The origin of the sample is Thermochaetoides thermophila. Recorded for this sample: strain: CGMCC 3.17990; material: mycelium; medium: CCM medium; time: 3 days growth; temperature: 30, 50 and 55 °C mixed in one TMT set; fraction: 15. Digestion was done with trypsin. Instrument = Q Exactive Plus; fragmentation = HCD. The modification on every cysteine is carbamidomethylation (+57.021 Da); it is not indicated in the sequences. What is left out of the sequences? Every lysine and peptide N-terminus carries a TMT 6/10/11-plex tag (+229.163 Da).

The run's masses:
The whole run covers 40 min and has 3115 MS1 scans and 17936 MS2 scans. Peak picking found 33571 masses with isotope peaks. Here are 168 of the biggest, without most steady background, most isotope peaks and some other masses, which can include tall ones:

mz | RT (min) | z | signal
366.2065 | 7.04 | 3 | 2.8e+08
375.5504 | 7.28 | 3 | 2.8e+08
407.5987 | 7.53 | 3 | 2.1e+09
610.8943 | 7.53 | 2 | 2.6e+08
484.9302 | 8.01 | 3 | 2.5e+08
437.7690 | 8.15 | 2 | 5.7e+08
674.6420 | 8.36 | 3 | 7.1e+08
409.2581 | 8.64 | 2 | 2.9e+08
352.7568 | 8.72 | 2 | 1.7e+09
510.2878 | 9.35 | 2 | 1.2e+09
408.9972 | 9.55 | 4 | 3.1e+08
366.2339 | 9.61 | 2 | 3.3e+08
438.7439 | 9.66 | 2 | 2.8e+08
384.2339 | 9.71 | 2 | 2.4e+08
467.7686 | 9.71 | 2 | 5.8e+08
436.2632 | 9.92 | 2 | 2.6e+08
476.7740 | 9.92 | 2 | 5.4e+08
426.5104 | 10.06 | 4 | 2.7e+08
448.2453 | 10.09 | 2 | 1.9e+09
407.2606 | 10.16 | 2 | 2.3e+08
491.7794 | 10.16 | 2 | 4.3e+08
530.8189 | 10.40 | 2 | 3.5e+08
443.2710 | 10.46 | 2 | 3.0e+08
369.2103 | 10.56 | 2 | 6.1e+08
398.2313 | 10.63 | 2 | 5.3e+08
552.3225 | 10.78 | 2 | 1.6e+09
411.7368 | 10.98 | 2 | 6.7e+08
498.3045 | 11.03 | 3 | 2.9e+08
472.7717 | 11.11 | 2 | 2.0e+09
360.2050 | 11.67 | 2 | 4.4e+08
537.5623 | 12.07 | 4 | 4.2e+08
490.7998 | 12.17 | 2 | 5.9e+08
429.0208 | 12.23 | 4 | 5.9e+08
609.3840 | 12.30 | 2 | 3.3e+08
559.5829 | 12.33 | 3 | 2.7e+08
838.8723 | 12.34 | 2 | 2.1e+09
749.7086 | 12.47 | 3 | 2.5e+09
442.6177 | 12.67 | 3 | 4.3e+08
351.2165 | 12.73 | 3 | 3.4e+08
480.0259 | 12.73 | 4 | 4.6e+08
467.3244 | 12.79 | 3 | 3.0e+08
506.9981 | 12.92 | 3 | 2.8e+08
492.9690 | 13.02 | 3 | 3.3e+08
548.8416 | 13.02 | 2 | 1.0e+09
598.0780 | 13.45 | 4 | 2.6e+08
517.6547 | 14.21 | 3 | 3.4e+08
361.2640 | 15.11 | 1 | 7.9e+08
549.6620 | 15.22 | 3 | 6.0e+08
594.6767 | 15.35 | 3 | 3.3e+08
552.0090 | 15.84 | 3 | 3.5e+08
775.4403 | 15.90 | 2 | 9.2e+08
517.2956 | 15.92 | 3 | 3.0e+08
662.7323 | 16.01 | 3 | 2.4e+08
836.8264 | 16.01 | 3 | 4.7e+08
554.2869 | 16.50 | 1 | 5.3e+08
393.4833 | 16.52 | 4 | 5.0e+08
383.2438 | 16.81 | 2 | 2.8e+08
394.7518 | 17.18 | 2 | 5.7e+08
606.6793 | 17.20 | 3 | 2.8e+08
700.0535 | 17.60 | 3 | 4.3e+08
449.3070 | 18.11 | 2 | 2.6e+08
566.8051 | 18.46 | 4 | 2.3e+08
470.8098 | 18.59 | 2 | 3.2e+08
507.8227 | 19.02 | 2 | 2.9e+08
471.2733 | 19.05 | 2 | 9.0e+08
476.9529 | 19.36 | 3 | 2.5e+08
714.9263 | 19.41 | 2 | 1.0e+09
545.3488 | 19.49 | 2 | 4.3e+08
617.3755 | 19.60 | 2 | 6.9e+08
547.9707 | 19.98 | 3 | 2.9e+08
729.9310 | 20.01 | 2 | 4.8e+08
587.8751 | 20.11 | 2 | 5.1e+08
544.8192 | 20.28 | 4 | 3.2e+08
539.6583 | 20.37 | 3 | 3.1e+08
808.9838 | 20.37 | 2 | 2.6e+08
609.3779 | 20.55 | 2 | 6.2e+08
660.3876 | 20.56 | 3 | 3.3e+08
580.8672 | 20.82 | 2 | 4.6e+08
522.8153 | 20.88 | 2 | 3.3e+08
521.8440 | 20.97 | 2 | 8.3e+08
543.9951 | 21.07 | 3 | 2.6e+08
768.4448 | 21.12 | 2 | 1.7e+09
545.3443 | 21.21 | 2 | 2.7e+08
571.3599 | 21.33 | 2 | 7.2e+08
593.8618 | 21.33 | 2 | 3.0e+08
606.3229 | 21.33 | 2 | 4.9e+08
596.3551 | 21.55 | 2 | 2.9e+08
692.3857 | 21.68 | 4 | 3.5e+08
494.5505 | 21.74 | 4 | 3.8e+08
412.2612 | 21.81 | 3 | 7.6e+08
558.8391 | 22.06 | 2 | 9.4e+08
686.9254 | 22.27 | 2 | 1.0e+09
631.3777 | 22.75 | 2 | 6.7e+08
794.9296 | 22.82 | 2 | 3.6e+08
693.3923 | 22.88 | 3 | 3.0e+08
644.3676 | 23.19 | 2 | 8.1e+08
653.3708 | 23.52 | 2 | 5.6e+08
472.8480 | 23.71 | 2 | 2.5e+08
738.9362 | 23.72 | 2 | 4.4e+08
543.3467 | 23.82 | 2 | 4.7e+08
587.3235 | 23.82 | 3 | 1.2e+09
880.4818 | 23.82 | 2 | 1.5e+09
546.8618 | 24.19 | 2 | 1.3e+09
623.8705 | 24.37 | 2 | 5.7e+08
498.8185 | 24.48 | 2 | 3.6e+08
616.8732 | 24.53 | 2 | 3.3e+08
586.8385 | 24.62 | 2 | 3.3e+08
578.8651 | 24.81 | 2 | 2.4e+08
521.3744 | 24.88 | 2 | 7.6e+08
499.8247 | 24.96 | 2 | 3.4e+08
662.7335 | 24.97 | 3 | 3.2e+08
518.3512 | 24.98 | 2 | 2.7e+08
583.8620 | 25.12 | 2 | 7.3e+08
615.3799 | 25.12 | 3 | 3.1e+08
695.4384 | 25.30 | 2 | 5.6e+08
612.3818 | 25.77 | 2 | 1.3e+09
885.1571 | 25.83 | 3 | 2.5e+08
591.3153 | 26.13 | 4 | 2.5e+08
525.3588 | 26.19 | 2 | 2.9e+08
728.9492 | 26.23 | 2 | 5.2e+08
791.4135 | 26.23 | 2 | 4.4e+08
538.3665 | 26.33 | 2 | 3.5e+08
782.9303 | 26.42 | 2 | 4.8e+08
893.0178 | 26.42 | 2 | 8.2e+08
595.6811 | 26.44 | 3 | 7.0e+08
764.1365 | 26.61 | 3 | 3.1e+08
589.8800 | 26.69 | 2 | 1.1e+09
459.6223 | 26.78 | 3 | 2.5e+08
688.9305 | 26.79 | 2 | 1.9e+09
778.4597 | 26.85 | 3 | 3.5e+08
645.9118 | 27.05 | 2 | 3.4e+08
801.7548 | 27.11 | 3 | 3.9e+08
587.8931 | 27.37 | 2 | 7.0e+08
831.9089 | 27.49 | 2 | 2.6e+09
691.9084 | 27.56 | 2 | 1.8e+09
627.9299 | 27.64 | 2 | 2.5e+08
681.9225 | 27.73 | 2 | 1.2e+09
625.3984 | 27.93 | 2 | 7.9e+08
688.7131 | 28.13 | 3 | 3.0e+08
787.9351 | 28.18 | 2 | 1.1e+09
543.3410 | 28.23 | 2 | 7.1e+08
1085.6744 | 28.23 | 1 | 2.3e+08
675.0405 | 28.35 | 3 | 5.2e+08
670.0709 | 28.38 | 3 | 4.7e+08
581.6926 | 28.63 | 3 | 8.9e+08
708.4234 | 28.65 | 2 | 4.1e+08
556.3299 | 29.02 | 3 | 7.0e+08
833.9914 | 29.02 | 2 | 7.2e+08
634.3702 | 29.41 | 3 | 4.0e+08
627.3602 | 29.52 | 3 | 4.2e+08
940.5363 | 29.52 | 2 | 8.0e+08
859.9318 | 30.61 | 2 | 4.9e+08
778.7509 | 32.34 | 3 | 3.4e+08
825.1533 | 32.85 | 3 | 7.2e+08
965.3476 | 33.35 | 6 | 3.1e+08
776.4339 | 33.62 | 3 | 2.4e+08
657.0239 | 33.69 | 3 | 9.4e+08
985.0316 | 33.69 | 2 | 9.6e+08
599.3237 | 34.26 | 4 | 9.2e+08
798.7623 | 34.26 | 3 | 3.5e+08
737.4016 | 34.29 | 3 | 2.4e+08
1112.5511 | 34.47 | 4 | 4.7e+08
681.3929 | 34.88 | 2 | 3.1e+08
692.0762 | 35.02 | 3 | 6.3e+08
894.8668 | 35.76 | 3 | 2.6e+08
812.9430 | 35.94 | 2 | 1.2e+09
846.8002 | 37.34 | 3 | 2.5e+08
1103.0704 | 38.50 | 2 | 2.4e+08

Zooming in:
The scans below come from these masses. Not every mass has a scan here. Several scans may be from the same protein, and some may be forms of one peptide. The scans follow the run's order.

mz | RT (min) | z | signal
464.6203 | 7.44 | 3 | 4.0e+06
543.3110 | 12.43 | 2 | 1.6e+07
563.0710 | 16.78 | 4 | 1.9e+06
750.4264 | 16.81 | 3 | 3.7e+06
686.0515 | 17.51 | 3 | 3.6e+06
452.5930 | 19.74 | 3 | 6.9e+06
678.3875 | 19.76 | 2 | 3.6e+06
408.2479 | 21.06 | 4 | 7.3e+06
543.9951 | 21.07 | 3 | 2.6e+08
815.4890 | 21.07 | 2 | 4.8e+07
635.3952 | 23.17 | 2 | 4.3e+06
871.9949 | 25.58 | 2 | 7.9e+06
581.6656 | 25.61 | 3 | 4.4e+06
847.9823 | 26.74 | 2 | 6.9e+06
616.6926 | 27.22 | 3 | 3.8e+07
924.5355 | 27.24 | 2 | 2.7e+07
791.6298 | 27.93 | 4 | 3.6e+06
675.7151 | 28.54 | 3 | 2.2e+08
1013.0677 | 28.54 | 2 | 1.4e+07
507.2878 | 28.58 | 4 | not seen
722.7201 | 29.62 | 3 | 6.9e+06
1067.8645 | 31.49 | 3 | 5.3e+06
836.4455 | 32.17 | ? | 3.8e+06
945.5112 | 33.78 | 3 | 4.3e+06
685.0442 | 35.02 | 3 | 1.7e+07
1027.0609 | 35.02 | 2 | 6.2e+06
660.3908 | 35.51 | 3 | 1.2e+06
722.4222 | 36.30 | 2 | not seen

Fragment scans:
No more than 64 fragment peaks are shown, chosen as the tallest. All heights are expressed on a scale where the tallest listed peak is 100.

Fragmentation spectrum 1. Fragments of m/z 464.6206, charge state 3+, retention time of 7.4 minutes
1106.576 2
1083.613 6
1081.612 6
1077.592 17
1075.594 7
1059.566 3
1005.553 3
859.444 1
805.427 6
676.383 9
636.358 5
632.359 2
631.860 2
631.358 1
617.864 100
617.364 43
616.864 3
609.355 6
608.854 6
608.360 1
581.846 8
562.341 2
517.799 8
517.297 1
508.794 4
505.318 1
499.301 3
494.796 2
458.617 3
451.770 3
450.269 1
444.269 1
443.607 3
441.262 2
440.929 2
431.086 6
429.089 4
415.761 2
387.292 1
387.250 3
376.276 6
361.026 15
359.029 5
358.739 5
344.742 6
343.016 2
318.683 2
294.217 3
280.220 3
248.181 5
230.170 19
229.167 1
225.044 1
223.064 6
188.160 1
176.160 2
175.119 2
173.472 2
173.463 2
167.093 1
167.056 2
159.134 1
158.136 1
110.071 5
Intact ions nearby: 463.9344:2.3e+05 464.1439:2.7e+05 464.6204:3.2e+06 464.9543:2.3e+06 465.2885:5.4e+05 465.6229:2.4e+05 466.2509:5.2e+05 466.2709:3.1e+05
Match: KEGGGEK (good)
From: Ubiquitin-like domain-containing protein (CTHT_0006060, G0RYB1, Chaetomium thermophilum)
Matched peaks: cleaved tag (230.170), y(5) (676.383), y(1) (376.276), y(6) (805.427), b(2)++ (358.739), b(6)++ (508.794), b(3)++ (387.250), p-H2O+++ (458.617), b(1)++ (294.217), b(4)++ (415.761), y(3) (562.341), b(5)++ (444.269), y(2) (505.318)

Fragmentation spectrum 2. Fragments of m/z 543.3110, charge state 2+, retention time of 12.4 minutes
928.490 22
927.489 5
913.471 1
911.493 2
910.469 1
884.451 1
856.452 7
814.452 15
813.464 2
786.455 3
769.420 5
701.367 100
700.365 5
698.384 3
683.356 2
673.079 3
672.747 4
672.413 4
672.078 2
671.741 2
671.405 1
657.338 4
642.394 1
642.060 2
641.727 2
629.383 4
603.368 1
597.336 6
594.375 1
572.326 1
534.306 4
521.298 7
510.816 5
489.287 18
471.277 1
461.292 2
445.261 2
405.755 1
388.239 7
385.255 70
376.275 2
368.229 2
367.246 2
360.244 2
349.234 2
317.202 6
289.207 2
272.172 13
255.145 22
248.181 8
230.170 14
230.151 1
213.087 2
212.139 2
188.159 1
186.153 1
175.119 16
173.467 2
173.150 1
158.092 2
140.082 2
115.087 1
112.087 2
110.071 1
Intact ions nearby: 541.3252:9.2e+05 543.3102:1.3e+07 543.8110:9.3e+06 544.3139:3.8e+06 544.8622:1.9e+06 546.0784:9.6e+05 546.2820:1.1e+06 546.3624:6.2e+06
Match: SATPDIPR (firm)
From: Protein kinase domain-containing protein (CTHT_0036940, G0S7N3, Chaetomium thermophilum)
Matched peaks: b(5) (701.367), y(3) (385.255), y(2)-NH3 (255.145), b(3) (489.287), y(1) (175.119), b(6) (814.452), cleaved tag (230.170), y(2) (272.172), b(2) (388.239), y(5) (597.336), b(1) (317.202), y(7) (769.420), p-H2O++ (534.306), a(6) (786.455), y(6) (698.384), a(3) (461.292), y(1)-NH3 (158.092), internal-PD (213.087), y(3)-NH3 (368.229), Imm-R-NH3 (112.087), b(5)-H2O (683.356), a(2) (360.244), a(1) (289.207), y(3)-H2O (367.246), b(3)-H2O (471.277)

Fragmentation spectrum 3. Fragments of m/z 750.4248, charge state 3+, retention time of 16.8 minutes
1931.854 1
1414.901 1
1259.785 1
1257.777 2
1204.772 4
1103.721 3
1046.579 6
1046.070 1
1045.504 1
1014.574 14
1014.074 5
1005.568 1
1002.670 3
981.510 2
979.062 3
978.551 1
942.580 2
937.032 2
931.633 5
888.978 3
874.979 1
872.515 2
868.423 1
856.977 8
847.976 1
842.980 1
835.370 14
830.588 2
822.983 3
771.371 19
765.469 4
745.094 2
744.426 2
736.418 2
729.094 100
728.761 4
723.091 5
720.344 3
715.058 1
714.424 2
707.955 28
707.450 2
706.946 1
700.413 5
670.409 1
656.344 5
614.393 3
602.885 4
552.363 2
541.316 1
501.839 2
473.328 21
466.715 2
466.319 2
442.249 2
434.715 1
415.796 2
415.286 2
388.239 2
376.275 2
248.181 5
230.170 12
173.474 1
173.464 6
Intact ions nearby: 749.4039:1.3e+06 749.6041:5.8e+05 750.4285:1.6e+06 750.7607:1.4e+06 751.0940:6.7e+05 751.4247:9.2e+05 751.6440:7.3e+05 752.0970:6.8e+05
Match: M[+15.9949]EVDDPITTATKPK (firm)
From: Ubiquitin-like domain-containing protein (CTHT_0006060, G0RYB1, Chaetomium thermophilum)
Matched peaks: p-CH4SO+++ (729.094), y(9)++ (707.955), y(2) (473.328), b(5)-CH4SO (771.371), b(5) (835.370), cleaved tag (230.170), y(4) (931.633), b(4)-CH4SO (656.344), y(7)++ (602.885), y(10)++ (765.469), y(7) (1204.772), b(12)++ (888.978), y(6) (1103.721), y(5) (1002.670), b(4) (720.344), y(11)++ (822.983), p-H2O+++ (744.426), y(3) (830.588), y(4)++ (466.319), y(6)++ (552.363), y(3)++ (415.796), y(1) (376.275), y(5)++ (501.839), y(13)++ (937.032), b(7)-CH4SO (981.510), y(12)++ (872.515), b(2)-CH4SO (442.249), b(3)-CH4SO (541.316), b(7) (1045.504), b(6)-CH4SO (868.423), y(9) (1414.901)

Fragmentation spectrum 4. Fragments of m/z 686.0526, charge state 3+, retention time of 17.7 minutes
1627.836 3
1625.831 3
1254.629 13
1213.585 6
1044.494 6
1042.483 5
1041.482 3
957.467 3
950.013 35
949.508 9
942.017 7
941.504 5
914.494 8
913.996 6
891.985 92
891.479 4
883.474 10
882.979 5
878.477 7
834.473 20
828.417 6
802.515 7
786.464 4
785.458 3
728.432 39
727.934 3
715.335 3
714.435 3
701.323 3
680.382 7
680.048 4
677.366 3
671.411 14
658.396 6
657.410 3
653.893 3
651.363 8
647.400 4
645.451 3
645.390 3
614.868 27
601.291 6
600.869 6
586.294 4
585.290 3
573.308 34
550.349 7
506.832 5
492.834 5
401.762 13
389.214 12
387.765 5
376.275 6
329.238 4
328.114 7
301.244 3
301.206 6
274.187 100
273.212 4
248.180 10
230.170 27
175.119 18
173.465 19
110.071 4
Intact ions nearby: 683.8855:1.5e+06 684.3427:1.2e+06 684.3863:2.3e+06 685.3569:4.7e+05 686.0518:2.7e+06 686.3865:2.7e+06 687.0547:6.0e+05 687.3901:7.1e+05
Match: ASGKPLSEINPDDVR (firm)
From: Membrane-spanning ATPase-like protein (CTHT_0034230, G0S654, Chaetomium thermophilum)
Matched peaks: y(2) (274.187), b(13)++ (891.985), b(10)++ (728.432), cleaved tag (230.170), b(8)++ (614.868), b(12)++ (834.473), y(1) (175.119), b(9)++ (671.411), y(11) (1254.629), b(4)++ (401.762), y(3) (389.214), b(13)-NH3++ (883.474), internal-PDD (328.114), y(14)++ (878.477), p-NH3+++ (680.382), b(7)++ (550.349), b(4) (802.515), y(9) (1044.494), y(7) (828.417), y(5) (601.291), b(1) (301.206), b(6)++ (506.832), b(13)-H2O++ (882.979), p-H2O+++ (680.048), a(1) (273.212), y(8) (957.467), y(6) (715.335)

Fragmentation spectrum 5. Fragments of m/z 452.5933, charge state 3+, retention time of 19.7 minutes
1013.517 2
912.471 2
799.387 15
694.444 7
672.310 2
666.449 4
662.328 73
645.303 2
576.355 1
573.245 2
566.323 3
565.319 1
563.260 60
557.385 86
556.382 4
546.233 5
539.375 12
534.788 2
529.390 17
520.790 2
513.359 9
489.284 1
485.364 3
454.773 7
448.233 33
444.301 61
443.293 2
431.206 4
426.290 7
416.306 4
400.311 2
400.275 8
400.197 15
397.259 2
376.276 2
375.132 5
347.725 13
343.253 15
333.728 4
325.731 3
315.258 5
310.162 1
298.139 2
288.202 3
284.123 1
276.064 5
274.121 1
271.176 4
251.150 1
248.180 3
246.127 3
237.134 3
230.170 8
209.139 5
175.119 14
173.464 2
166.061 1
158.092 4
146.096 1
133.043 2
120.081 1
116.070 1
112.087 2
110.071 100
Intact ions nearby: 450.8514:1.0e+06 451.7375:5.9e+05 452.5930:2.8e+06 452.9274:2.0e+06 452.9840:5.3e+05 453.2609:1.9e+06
Match: ITLHVDCLR (firm)
From: Imidazoleglycerol-phosphate dehydratase (CTHT_0066510, G0SGJ1, Chaetomium thermophilum)
Matched peaks: Imm-H (110.071), b(3) (557.385), y(5) (662.328), b(2) (444.301), y(4) (563.260), y(3) (448.233), a(3) (529.390), y(6)++ (400.197), b(1) (343.253), y(6) (799.387), y(1) (175.119), b(4)++ (347.725), b(3)-H2O (539.375), cleaved tag (230.170), b(2)-H2O (426.290), b(6)++ (454.773), b(4) (694.444), internal-DC (276.064), a(1) (315.258), internal-HV-CO (209.139), internal-VDC (375.132), y(4)-NH3 (546.233), y(2)-NH3 (271.176), y(3)-NH3 (431.206), y(1)-NH3 (158.092), a(4) (666.449), a(2) (416.306), y(2) (288.202), internal-HV (237.134), internal-CL-CO (246.127), y(5)-NH3 (645.303), Imm-C(cam) (133.043), y(7) (912.471), y(8) (1013.517), b(7)++ (534.788), Imm-R-NH3 (112.087), b(5)++ (397.259), internal-CL (274.121), internal-LH (251.150)

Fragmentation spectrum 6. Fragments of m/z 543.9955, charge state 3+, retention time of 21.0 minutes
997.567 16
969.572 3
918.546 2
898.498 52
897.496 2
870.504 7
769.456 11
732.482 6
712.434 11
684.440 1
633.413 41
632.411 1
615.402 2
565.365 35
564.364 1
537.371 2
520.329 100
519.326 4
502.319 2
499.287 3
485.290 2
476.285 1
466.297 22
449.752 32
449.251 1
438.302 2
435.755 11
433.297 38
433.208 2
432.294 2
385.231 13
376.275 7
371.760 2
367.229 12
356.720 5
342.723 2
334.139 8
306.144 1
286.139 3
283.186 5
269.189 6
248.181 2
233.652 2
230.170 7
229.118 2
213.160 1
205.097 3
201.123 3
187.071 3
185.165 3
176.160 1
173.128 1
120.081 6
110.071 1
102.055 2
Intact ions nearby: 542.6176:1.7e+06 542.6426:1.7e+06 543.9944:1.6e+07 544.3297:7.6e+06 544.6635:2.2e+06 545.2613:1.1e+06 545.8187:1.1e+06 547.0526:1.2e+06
Match: HVVFGEVISGK (firm)
From: peptidylprolyl isomerase (CTHT_0046150, G0S9J9, Chaetomium thermophilum)
Matched peaks: y(3) (520.329), b(6) (898.498), y(4) (633.413), y(2) (433.297), b(3) (565.365), b(6)++ (449.752), b(2) (466.297), b(7) (997.567), b(5)++ (385.231), b(1) (367.229), b(5) (769.456), b(4) (712.434), internal-FGE (334.139), a(6) (870.504), y(1) (376.275), cleaved tag (230.170), Imm-F (120.081), y(5) (732.482), b(4)++ (356.720), b(3)++ (283.186), internal-FG (205.097), internal-GE (187.071), b(7)++ (499.287), internal-IS (201.123), internal-VI-CO (185.165), a(7) (969.572), internal-GEV (286.139), Imm-E (102.055), b(2)++ (233.652), internal-VFGE (433.208), a(2) (438.302), y(3)-H2O (502.319), y(7) (918.546), internal-EV (229.118), y(4)-H2O (615.402), a(3) (537.371), a(4) (684.440), internal-VI (213.160), Imm-H (110.071), internal-IS-CO (173.128)

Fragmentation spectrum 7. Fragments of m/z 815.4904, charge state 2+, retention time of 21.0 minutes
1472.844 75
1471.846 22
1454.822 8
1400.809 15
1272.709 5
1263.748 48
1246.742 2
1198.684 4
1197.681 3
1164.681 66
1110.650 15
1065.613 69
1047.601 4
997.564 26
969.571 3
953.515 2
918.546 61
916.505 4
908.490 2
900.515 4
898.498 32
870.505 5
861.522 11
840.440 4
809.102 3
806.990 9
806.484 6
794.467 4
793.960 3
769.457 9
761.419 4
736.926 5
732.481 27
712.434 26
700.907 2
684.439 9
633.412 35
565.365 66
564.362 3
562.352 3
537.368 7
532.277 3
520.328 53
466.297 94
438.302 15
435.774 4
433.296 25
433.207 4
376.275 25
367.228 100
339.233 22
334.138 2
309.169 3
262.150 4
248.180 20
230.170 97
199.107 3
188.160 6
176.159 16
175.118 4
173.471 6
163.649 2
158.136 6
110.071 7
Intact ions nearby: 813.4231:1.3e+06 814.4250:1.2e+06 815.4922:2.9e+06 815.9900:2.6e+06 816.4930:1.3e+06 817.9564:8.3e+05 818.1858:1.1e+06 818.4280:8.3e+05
The same neutral mass as scan 6, at another charge and at about the same time. Shared peaks include scan 6's b(6), b(7), y(1), y(2), y(3), y(4), y(5) and y(7).
Match: HVVFGEVISGK (firm)
From: peptidylprolyl isomerase (CTHT_0046150, G0S9J9, Chaetomium thermophilum)
Matched peaks: b(1) (367.228), cleaved tag (230.170), b(2) (466.297), y(8) (1065.613), y(9) (1164.681), b(3) (565.365), y(7) (918.546), y(3) (520.328), y(10) (1263.748), y(4) (633.412), b(6) (898.498), y(5) (732.481), b(7) (997.564), b(4) (712.434), y(2) (433.296), y(1) (376.275), a(1) (339.233), a(2) (438.302), b(8) (1110.650), y(6) (861.522), p-H2O++ iso1 (806.990), b(5) (769.457), a(4) (684.439), Imm-H (110.071), a(3) (537.368), p-H2O++ (806.484), a(6) (870.505), y(8)-H2O (1047.601), internal-VFGE (433.207), b(9) iso1 (1198.684), b(9) (1197.681), a(7) (969.571), internal-FGE (334.138)

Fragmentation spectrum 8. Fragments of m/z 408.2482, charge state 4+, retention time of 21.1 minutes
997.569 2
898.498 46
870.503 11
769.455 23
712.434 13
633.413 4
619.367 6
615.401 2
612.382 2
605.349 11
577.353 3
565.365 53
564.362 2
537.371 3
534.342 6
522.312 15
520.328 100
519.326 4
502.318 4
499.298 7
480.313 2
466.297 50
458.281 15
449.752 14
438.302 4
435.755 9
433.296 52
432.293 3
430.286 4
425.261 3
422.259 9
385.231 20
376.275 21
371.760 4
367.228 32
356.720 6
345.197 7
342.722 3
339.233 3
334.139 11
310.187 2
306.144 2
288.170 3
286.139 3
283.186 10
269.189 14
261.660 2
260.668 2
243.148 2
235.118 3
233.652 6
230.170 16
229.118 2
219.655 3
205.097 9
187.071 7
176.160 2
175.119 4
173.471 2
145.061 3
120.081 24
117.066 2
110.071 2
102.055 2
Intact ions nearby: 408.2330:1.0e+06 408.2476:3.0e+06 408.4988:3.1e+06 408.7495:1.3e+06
Same neutral mass as scan 6, in a different charge state and at about the same time. The peaks in common include that scan's b(5)++, b(6), b(6)++, b(7), y(1), y(2), y(3) and y(4).
Match: HVVFGEVISGK (firm)
From: peptidylprolyl isomerase (CTHT_0046150, G0S9J9, Chaetomium thermophilum)
Matched peaks: y(3) (520.328), b(3) (565.365), y(2) (433.296), b(2) (466.297), b(6) (898.498), b(1) (367.228), Imm-F (120.081), b(5) (769.455), y(1) (376.275), b(5)++ (385.231), cleaved tag (230.170), b(6)++ (449.752), b(4) (712.434), internal-FGE (334.139), a(6) (870.503), b(3)++ (283.186), internal-FG (205.097), y(6)-H2O++ (422.259), internal-GE (187.071), b(4)++ (356.720), b(2)++ (233.652), y(4) (633.413), a(2) (438.302), y(3)-H2O (502.318), a(1) (339.233), a(3) (537.371), internal-SG (145.061), internal-GEV (286.139), y(3)++ (260.668), internal-SG-CO (117.066), b(7) (997.569), Imm-E (102.055), y(4)-H2O (615.401), internal-EV (229.118), Imm-H (110.071)

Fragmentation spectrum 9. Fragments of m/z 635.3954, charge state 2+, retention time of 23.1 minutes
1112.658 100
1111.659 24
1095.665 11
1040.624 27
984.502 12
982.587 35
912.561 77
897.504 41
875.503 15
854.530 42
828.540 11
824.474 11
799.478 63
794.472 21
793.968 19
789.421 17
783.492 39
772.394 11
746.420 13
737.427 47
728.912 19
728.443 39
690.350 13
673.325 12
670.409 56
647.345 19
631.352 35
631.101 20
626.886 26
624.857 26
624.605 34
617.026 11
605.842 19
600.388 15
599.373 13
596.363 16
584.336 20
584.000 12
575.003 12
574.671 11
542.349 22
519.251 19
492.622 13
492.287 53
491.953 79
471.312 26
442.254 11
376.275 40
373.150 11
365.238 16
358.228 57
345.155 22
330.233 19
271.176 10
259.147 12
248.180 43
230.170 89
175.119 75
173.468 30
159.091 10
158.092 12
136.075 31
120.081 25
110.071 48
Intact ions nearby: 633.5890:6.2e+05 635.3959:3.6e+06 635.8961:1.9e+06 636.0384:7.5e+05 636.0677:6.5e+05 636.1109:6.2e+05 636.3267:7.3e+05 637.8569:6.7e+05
Match: QLAGALAQIR (firm)
From: Protein kinase domain-containing protein (CTHT_0036940, G0S7N3, Chaetomium thermophilum)
Matched peaks: cleaved tag (230.170), y(9) (912.561), y(1) (175.119), y(8) (799.478), b(1) (358.228), b(5) (670.409), b(7) (854.530), b(6) (783.492), y(7) (728.443), b(8) (982.587), b(2) (471.312), p-NH3++ (626.886), b(3) (542.349), a(1) (330.233), y(5) (600.388), b(4) (599.373), y(1)-NH3 (158.092), b(9) (1095.665), y(2)-NH3 (271.176)

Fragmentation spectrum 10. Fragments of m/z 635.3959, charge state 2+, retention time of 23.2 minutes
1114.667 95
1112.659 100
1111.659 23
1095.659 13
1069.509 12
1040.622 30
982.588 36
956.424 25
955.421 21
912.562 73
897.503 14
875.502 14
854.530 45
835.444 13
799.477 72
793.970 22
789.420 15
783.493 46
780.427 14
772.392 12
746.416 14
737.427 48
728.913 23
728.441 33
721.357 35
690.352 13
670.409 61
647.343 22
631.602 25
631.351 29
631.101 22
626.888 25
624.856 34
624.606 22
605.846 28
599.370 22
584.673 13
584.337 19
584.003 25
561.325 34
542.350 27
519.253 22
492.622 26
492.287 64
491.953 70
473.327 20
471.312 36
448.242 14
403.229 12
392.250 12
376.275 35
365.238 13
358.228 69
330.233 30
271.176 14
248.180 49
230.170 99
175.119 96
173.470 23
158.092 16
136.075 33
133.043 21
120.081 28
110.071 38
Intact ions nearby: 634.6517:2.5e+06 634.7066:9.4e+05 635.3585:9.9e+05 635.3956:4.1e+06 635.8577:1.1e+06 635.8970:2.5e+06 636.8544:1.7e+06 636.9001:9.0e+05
Same precursor as scan 9 and at about the same time. Recurring here: scan 9's b(5), b(6), b(7), b(8), y(1), y(7), y(8) and y(9).
Match: QLAGALAQIR (firm)
From: Protein kinase domain-containing protein (CTHT_0036940, G0S7N3, Chaetomium thermophilum)
Matched peaks: cleaved tag (230.170), y(1) (175.119), y(9) (912.562), y(8) (799.477), b(1) (358.228), b(5) (670.409), b(6) (783.493), b(7) (854.530), b(2) (471.312), b(8) (982.588), y(7) (728.441), a(1) (330.233), b(3) (542.350), p-NH3++ (626.888), b(4) (599.370), y(1)-NH3 (158.092), y(2)-NH3 (271.176)

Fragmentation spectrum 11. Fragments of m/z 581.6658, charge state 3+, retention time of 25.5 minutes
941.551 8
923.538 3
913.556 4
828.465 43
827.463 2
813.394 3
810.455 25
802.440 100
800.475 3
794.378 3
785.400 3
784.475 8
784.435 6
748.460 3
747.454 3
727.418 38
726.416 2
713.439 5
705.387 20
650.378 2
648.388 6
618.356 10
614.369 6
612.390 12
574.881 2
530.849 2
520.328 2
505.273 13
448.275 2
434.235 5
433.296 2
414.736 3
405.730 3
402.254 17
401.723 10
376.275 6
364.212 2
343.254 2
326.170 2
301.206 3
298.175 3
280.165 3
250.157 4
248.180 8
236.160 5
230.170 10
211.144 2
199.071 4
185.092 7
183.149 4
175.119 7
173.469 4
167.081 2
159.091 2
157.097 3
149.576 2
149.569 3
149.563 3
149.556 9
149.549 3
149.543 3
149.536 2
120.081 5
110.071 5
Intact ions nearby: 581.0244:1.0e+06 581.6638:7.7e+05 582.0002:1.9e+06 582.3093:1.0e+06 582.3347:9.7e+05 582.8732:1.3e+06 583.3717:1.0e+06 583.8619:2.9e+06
Match: ATPLDTIPSIASTAR (firm)
From: Aldehyde dehydrogenase (CTHT_0045070, G0S999, Chaetomium thermophilum)
Matched peaks: y(8) (802.440), b(6) (828.465), b(5) (727.418), b(6)-H2O (810.455), y(7) (705.387), b(2) (402.254), y(5) (505.273), b(4) (612.390), y(6) (618.356), y(8)++ (401.723), cleaved tag (230.170), b(7) (941.551), y(1) (175.119), internal-PS (185.092), y(8)-H2O (784.435), y(4) (434.235), internal-PL-CO (183.149), a(7) (913.556), internal-PS-CO (157.097), internal-IPS-H2O (280.165), b(7)-H2O (923.538), b(1) (301.206), internal-IPS (298.175), a(6) (800.475), internal-PS-H2O (167.081), internal-PL (211.144), internal-PLD (326.170)

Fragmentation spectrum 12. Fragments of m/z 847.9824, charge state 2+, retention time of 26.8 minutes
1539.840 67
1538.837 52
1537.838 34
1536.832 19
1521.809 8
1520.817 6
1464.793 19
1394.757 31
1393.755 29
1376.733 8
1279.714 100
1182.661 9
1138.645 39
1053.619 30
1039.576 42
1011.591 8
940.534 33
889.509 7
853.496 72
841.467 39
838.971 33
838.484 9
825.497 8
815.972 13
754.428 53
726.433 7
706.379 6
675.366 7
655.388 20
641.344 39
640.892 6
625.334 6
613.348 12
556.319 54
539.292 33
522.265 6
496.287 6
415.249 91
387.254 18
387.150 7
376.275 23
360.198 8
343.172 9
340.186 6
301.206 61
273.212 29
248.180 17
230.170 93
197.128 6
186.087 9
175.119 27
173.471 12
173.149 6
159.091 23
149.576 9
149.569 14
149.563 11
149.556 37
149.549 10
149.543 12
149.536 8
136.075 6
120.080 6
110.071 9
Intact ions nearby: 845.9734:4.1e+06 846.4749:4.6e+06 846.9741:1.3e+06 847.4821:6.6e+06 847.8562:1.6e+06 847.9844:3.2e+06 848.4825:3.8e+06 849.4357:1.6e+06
Match: ANPELVWVPVGQR isolated at M+1 (firm)
From: Kelch repeat-containing protein (CTHT_0037860, G0S878, Chaetomium thermophilum)
Matched peaks: y(11) (1279.714), cleaved tag (230.170), b(2) (415.249), b(6) (853.496), b(1) (301.206), y(5) (556.319), b(5) (754.428), b(7) (1039.576), b(8) (1138.645), y(7) (841.467), b(4) (641.344), y(5)-NH3 (539.292), y(8) (940.534), p-NH3++ (838.971), y(12) iso1 (1394.757), y(9) (1053.619), a(1) (273.212), y(12) (1393.755), y(1) (175.119), Imm-W (159.091), y(6) (655.388), a(2) (387.254), a(4) (613.348), y(10) (1182.661), y(3)-NH3 (343.172), internal-GQ (186.087), p-H2O++ (838.484), y(12)-NH3 (1376.733), a(6) (825.497), y(3) (360.198), a(5) (726.433), internal-PEL (340.186), internal-VP (197.128), internal-PELVW (625.334)

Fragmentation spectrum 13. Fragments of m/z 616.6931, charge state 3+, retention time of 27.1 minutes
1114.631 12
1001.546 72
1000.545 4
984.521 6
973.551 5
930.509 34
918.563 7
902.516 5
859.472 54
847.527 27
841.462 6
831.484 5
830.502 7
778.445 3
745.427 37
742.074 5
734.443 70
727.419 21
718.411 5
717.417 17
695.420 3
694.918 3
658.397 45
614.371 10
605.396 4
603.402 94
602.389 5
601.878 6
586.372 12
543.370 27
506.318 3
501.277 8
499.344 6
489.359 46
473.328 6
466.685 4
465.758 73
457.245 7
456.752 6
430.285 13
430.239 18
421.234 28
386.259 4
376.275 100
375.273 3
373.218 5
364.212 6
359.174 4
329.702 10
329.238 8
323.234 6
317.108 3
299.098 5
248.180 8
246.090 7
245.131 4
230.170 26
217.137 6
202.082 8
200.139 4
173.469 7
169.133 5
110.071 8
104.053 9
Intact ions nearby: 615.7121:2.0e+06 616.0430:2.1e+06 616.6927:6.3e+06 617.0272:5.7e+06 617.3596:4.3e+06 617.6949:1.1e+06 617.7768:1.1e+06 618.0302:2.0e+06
Match: VTLN[+0.9840]SNAALMNIK (firm)
From: peptidylprolyl isomerase (CTHT_0046150, G0S9J9, Chaetomium thermophilum)
Matched peaks: y(1) (376.275), y(3) (603.402), b(8) (1001.546), y(4) (734.443), b(6) (859.472), y(2) (489.359), b(4) (658.397), b(5) (745.427), b(7) (930.509), b(3) (543.370), y(5) (847.527), cleaved tag (230.170), b(5)-H2O (727.419), y(4)-NH3 (717.417), b(2) (430.285), y(3)-NH3 (586.372), b(9) (1114.631), Imm-M (104.053), internal-SN (202.082), b(1) (329.238), internal-MN (246.090), y(6) (918.563), y(5)-NH3 (830.502), internal-LM-CO (217.137), b(8)-NH3 (984.521), b(6)-H2O (841.462), internal-N[+0.9840]SN-H2O (299.098), a(7) (902.516), a(8) (973.551), internal-LMN (359.174), internal-LM (245.131), internal-N[+0.9840]SN (317.108)

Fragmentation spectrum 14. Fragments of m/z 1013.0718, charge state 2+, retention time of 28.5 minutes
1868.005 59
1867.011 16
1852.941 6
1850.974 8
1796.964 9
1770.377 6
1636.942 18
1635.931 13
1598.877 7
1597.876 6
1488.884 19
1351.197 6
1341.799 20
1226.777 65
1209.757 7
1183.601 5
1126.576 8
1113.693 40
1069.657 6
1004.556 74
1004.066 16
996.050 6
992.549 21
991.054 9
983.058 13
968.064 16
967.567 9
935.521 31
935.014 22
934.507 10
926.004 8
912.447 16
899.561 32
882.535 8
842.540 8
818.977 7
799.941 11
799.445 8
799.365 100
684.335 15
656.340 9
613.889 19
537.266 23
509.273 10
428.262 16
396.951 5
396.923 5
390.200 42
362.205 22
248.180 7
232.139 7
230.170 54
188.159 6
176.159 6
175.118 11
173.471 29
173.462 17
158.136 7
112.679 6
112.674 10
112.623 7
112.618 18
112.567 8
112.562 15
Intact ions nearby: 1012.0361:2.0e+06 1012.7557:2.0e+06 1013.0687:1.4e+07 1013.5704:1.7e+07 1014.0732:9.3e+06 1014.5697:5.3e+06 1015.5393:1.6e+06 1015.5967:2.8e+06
Match: CFFDITIGGKPVGR (firm)
From: peptidylprolyl isomerase (CTHT_0046150, G0S9J9, Chaetomium thermophilum)
Matched peaks: b(4) (799.365), p-NH3++ (1004.556), y(10) (1226.777), cleaved tag (230.170), b(1) (390.200), y(9) (1113.693), y(7) (899.561), b(2) (537.266), a(1) (362.205), y(11) (1341.799), y(10)++ (613.889), y(12) (1488.884), y(13) iso1 (1636.942), y(4) (428.262), p-H2O++ (1004.066), b(5) (912.447), b(3) (684.335), y(13) (1635.931), y(1) (175.118), b(10)++ iso1 (799.941), a(2) (509.273), a(3) (656.340), y(6) (842.540), b(7) (1126.576), y(7)-NH3 (882.535), b(10)++ (799.445), b(13)++ (926.004), b(10) iso1 (1598.877), y(10)-NH3 (1209.757), y(2) (232.139), b(10) (1597.876), b(8) (1183.601)

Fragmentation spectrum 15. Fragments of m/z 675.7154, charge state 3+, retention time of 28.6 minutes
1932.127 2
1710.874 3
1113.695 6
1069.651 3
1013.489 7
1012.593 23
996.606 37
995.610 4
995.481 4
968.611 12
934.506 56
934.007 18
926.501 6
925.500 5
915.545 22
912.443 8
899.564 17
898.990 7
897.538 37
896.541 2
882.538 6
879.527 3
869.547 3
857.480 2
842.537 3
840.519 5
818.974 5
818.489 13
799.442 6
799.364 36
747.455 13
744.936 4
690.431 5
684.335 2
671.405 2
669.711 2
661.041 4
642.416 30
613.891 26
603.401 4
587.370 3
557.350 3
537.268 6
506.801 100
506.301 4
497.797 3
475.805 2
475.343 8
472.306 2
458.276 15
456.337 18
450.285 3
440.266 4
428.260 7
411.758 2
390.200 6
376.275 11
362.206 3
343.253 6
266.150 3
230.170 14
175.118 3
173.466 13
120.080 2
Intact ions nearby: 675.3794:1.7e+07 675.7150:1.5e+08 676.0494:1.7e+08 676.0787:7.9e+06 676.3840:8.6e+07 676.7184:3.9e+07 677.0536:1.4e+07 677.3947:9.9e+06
Same neutral mass as scan 14, in a different charge state and at about the same time. Recurring here: scan 14's b(5), b(10)++, y(1), y(4), y(6), y(7), y(9) and y(10)++.
Match: CFFDITIGGKPVGR (firm)
From: peptidylprolyl isomerase (CTHT_0046150, G0S9J9, Chaetomium thermophilum)
Matched peaks: b(4) (799.364), y(10)++ (613.891), y(7) (899.564), cleaved tag (230.170), b(5) (912.443), y(4) (428.260), b(6) (1013.489), b(10)++ (799.442), b(1) (390.200), b(2) (537.268), y(7)-NH3 (882.538), y(9) (1113.695), y(8)-NH3 (995.610), b(6)-H2O (995.481), y(12)++ (744.936), y(9)++ (557.350), y(7)++ (450.285), a(1) (362.206), y(6) (842.537), y(1) (175.118), b(3) (684.335), y(11)++ (671.405), p-H2O+++ (669.711), internal-GGK (472.306), Imm-F (120.080)

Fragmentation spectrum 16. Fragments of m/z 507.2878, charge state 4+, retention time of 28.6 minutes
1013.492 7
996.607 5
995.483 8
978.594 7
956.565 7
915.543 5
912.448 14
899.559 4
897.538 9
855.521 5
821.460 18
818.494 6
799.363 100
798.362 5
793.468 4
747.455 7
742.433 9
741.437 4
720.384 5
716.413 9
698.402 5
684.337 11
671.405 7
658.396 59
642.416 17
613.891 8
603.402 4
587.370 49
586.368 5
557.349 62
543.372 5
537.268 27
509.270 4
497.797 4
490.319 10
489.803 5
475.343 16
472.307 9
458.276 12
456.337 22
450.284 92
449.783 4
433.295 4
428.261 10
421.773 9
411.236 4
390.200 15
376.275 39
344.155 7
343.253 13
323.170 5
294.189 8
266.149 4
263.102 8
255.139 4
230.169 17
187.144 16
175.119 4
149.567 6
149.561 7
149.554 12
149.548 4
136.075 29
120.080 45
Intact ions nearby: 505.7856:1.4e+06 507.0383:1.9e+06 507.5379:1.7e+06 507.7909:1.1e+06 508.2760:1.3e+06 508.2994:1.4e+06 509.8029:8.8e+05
Match: CFFDITIGGKPVGR isolated at M+1 (firm)
From: peptidylprolyl isomerase (CTHT_0046150, G0S9J9, Chaetomium thermophilum)
Matched peaks: b(4) (799.363), y(7)++ (450.284), y(9)++ (557.349), Imm-F (120.080), b(2) (537.268), cleaved tag (230.169), b(1) (390.200), b(5) (912.448), b(3) (684.337), y(4) (428.261), y(6)++ (421.773), internal-GGK (472.307), y(10)++ (613.891), internal-FD (263.102), b(6)-H2O (995.483), b(6) (1013.492), y(11)++ (671.405), a(2) (509.270), y(7) (899.559), y(4)-NH3 (411.236), y(1) (175.119)

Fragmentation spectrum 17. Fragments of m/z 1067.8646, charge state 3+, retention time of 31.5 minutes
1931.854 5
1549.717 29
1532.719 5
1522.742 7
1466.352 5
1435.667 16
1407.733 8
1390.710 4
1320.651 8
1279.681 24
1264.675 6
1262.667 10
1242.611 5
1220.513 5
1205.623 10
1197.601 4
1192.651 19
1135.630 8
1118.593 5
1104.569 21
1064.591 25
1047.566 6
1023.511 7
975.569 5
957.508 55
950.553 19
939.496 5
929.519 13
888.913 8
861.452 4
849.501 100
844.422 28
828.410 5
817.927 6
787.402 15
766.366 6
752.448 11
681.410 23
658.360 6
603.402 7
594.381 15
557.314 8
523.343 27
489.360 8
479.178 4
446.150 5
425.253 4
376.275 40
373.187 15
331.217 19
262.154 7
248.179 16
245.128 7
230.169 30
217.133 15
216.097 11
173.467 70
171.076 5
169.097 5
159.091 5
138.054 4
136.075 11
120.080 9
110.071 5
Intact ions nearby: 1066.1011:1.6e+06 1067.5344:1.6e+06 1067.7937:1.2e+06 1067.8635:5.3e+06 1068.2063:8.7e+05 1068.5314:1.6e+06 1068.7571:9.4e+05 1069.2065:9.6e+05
Match: TPETEGIFTDDNPFQSGANTPASAFK isolated at M+1 (firm)
From: LEM-like domain-containing protein (CTHT_0059670, G0SET8, Chaetomium thermophilum)
Matched peaks: y(6) (849.501), b(7) (957.508), y(1) (376.275), cleaved tag (230.169), b(12) (1549.717), b(6) (844.422), y(2) (523.343), y(8) (1064.591), y(11) (1279.681), y(4) (681.410), b(8) (1104.569), y(7) (950.553), b(1) (331.217), y(10) (1192.651), b(11) (1435.667), y(3) (594.381), b(5) (787.402), internal-PFQ (373.187), internal-PF-CO (217.133), y(5) (752.448), internal-QS (216.097), b(9) (1205.623), Imm-F (120.080), b(10) (1320.651), b(3) (557.314), y(9) (1135.630), y(12) (1407.733), internal-PF (245.128), y(8)-NH3 (1047.566), y(14)-NH3++ (817.927), b(4) (658.360), y(9)-NH3 (1118.593), internal-PA (169.097), internal-TDDN (446.150), b(7)-H2O (939.496), y(12)-NH3 (1390.710), y(6)++ (425.253), internal-FTDD (479.178)

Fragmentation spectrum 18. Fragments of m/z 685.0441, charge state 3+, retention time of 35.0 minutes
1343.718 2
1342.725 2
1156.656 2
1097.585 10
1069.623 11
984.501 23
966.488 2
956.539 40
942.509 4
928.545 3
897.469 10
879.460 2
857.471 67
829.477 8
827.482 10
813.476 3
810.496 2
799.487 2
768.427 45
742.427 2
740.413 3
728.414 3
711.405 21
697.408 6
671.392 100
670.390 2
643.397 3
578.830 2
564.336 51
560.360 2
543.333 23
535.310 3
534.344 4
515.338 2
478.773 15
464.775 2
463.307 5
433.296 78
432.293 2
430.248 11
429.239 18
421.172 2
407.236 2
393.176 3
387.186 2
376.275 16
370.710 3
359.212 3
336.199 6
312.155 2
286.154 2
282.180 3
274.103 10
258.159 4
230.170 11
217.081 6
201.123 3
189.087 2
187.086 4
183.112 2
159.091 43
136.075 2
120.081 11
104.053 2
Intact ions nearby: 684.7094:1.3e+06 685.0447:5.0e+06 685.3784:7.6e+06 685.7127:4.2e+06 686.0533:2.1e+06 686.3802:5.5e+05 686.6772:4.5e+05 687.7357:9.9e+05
Match: EAIQWVISEGFMGK (firm)
From: Hydrolase-like protein (CTHT_0039780, G0S4D4, Chaetomium thermophilum)
Matched peaks: b(4) (671.392), y(2) (433.296), b(5) (857.471), y(3) (564.336), y(5) (768.427), Imm-W (159.091), b(6) (956.539), b(3) (543.333), y(7) (984.501), y(4) (711.405), y(1) (376.275), b(7) (1069.623), b(2) (430.248), cleaved tag (230.170), Imm-F (120.081), y(8) (1097.585), y(6) (897.469), internal-SEG (274.103), a(5) (829.477), internal-SE (217.081), internal-WV-CO (258.159), a(4) (643.397), a(6) (928.545), internal-IS (201.123), b(1) (359.212), internal-ISEG (387.186), internal-WV (286.154), internal-SE-CO (189.087), y(7)-H2O (966.488), internal-SEGF (421.172), b(8) (1156.656), y(6)-H2O (879.460), b(10) iso1 (1343.718), b(10) (1342.725), a(3) (515.338), internal-IS-H2O (183.112), Imm-M (104.053)

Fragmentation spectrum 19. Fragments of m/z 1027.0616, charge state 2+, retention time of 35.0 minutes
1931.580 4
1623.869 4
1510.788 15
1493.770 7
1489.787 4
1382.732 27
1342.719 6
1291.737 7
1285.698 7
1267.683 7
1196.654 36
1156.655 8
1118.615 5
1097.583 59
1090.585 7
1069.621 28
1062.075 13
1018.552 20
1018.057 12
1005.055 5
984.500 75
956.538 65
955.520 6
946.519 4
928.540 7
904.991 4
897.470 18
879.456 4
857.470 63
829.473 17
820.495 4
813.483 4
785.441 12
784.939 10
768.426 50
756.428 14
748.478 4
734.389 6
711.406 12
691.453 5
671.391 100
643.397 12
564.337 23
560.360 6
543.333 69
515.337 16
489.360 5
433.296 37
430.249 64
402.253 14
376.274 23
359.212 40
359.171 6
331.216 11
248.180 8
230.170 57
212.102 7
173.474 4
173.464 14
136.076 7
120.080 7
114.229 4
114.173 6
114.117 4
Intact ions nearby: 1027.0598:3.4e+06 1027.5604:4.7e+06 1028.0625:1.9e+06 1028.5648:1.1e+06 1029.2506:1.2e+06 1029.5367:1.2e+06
Same neutral mass as scan 18, in a different charge state and at about the same time. Shared peaks include that scan's y(1), y(2), y(3), y(4), y(5), y(6), y(7) and y(8).
Match: EAIQWVISEGFMGK (firm)
From: Hydrolase-like protein (CTHT_0039780, G0S4D4, Chaetomium thermophilum)
Matched peaks: b(4) (671.391), y(7) (984.500), b(3) (543.333), b(6) (956.538), b(2) (430.249), b(5) (857.470), y(8) (1097.583), cleaved tag (230.170), y(5) (768.426), b(1) (359.212), y(2) (433.296), y(9) (1196.654), b(7) (1069.621), y(10) (1382.732), y(1) (376.274), y(3) (564.337), p-NH3++ (1018.552), y(6) (897.470), a(5) (829.473), a(3) (515.337), y(11) (1510.788), a(2) (402.253), y(4) (711.406), a(4) (643.397), p-H2O++ (1018.057), a(1) (331.216), b(8) (1156.655), y(11)-NH3 (1493.770), b(9) (1285.698), a(6) (928.540), Imm-F (120.080), b(9)-H2O (1267.683), b(10) (1342.719), y(6)-H2O (879.456), b(11) (1489.787), y(12) (1623.869)

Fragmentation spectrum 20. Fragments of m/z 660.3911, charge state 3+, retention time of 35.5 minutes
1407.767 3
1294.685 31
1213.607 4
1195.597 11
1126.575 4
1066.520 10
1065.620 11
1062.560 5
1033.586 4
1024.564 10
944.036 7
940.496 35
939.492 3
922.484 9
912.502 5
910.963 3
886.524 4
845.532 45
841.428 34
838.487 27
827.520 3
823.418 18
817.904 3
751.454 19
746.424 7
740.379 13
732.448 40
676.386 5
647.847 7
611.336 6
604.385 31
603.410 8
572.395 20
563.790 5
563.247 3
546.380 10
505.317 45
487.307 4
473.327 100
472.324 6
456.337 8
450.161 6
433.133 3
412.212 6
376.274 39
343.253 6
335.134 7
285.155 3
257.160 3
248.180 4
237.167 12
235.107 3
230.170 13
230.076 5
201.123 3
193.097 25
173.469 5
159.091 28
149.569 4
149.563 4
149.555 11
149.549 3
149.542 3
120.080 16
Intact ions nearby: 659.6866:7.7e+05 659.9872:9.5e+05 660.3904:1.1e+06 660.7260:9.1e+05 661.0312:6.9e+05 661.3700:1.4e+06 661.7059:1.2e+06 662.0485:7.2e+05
Match: not identified

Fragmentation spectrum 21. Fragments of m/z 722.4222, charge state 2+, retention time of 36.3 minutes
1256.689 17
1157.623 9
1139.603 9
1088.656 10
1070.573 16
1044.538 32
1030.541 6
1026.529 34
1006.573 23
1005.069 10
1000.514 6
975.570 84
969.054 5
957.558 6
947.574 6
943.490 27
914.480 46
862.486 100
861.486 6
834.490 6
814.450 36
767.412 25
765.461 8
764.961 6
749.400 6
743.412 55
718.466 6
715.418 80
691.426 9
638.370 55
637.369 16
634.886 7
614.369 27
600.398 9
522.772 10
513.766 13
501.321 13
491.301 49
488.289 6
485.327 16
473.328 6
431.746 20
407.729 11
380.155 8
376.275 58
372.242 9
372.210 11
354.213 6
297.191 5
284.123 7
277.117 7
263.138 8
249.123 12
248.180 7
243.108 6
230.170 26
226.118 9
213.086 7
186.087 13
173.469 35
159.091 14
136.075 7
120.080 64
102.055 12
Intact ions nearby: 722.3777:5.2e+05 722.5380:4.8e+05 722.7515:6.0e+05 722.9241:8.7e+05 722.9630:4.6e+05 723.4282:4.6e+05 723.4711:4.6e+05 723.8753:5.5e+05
Match: no reliable match

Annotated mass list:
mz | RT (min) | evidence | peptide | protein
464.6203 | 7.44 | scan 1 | KEGGGEK | Ubiquitin-like domain-containing protein (G0RYB1)
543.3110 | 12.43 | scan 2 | SATPDIPR | Protein kinase domain-containing protein (G0S7N3)
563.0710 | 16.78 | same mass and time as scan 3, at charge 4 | M[+15.9949]EVDDPITTATKPK | Ubiquitin-like domain-containing protein (G0RYB1)
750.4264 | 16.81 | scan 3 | M[+15.9949]EVDDPITTATKPK | Ubiquitin-like domain-containing protein (G0RYB1)
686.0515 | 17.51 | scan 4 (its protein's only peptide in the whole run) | ASGKPLSEINPDDVR | Membrane-spanning ATPase-like protein (G0S654) (rests on one peptide)
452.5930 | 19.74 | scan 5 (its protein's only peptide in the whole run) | ITLHVDCLR | Imidazoleglycerol-phosphate dehydratase (G0SGJ1) (rests on one peptide)
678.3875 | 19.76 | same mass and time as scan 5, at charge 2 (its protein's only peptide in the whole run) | ITLHVDCLR | Imidazoleglycerol-phosphate dehydratase (G0SGJ1) (rests on one peptide)
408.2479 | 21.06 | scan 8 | HVVFGEVISGK | peptidylprolyl isomerase (G0S9J9)
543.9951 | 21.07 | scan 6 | HVVFGEVISGK | peptidylprolyl isomerase (G0S9J9)
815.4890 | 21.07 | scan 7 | HVVFGEVISGK | peptidylprolyl isomerase (G0S9J9)
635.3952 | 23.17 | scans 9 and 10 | QLAGALAQIR | Protein kinase domain-containing protein (G0S7N3)
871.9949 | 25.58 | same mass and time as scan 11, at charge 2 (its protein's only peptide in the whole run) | ATPLDTIPSIASTAR | Aldehyde dehydrogenase (G0S999) (rests on one peptide)
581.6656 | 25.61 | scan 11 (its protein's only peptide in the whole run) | ATPLDTIPSIASTAR | Aldehyde dehydrogenase (G0S999) (rests on one peptide)
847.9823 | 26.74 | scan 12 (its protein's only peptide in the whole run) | ANPELVWVPVGQR isolated at M+1 | Kelch repeat-containing protein (G0S878) (rests on one peptide)
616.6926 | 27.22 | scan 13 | VTLN[+0.9840]SNAALMNIK | peptidylprolyl isomerase (G0S9J9)
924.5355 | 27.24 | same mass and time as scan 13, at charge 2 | VTLN[+0.9840]SNAALMNIK | peptidylprolyl isomerase (G0S9J9)
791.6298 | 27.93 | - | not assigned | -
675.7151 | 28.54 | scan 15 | CFFDITIGGKPVGR | peptidylprolyl isomerase (G0S9J9)
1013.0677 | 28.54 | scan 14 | CFFDITIGGKPVGR | peptidylprolyl isomerase (G0S9J9)
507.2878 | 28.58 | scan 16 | CFFDITIGGKPVGR isolated at M+1 | peptidylprolyl isomerase (G0S9J9)
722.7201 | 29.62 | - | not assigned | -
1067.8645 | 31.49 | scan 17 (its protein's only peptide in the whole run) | TPETEGIFTDDNPFQSGANTPASAFK isolated at M+1 | LEM-like domain-containing protein (G0SET8) (rests on one peptide)
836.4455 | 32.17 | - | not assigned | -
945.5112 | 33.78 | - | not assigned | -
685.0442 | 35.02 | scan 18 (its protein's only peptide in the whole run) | EAIQWVISEGFMGK | Hydrolase-like protein (G0S4D4) (rests on one peptide)
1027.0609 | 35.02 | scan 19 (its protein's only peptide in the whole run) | EAIQWVISEGFMGK | Hydrolase-like protein (G0S4D4) (rests on one peptide)
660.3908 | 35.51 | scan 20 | not assigned | -
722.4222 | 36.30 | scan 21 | not assigned | -

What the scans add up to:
- Scans 1 and 3: 2 peptides of Ubiquitin-like domain-containing protein (CTHT_0006060, G0RYB1, Chaetomium thermophilum). These scans cover residues 188-194 and 211-224 of its 273 residues.
- Scans 2, 9 and 10: 2 peptides of Protein kinase domain-containing protein (CTHT_0036940, G0S7N3, Chaetomium thermophilum). These scans cover residues 249-256 and 666-675 of its 676 residues.
- Scans 6, 7, 8, 13, 14, 15 and 16: 3 peptides of peptidylprolyl isomerase (CTHT_0046150, G0S9J9, Chaetomium thermophilum). These scans cover residues 20-33, 147-157 and 280-292 of its 382 residues.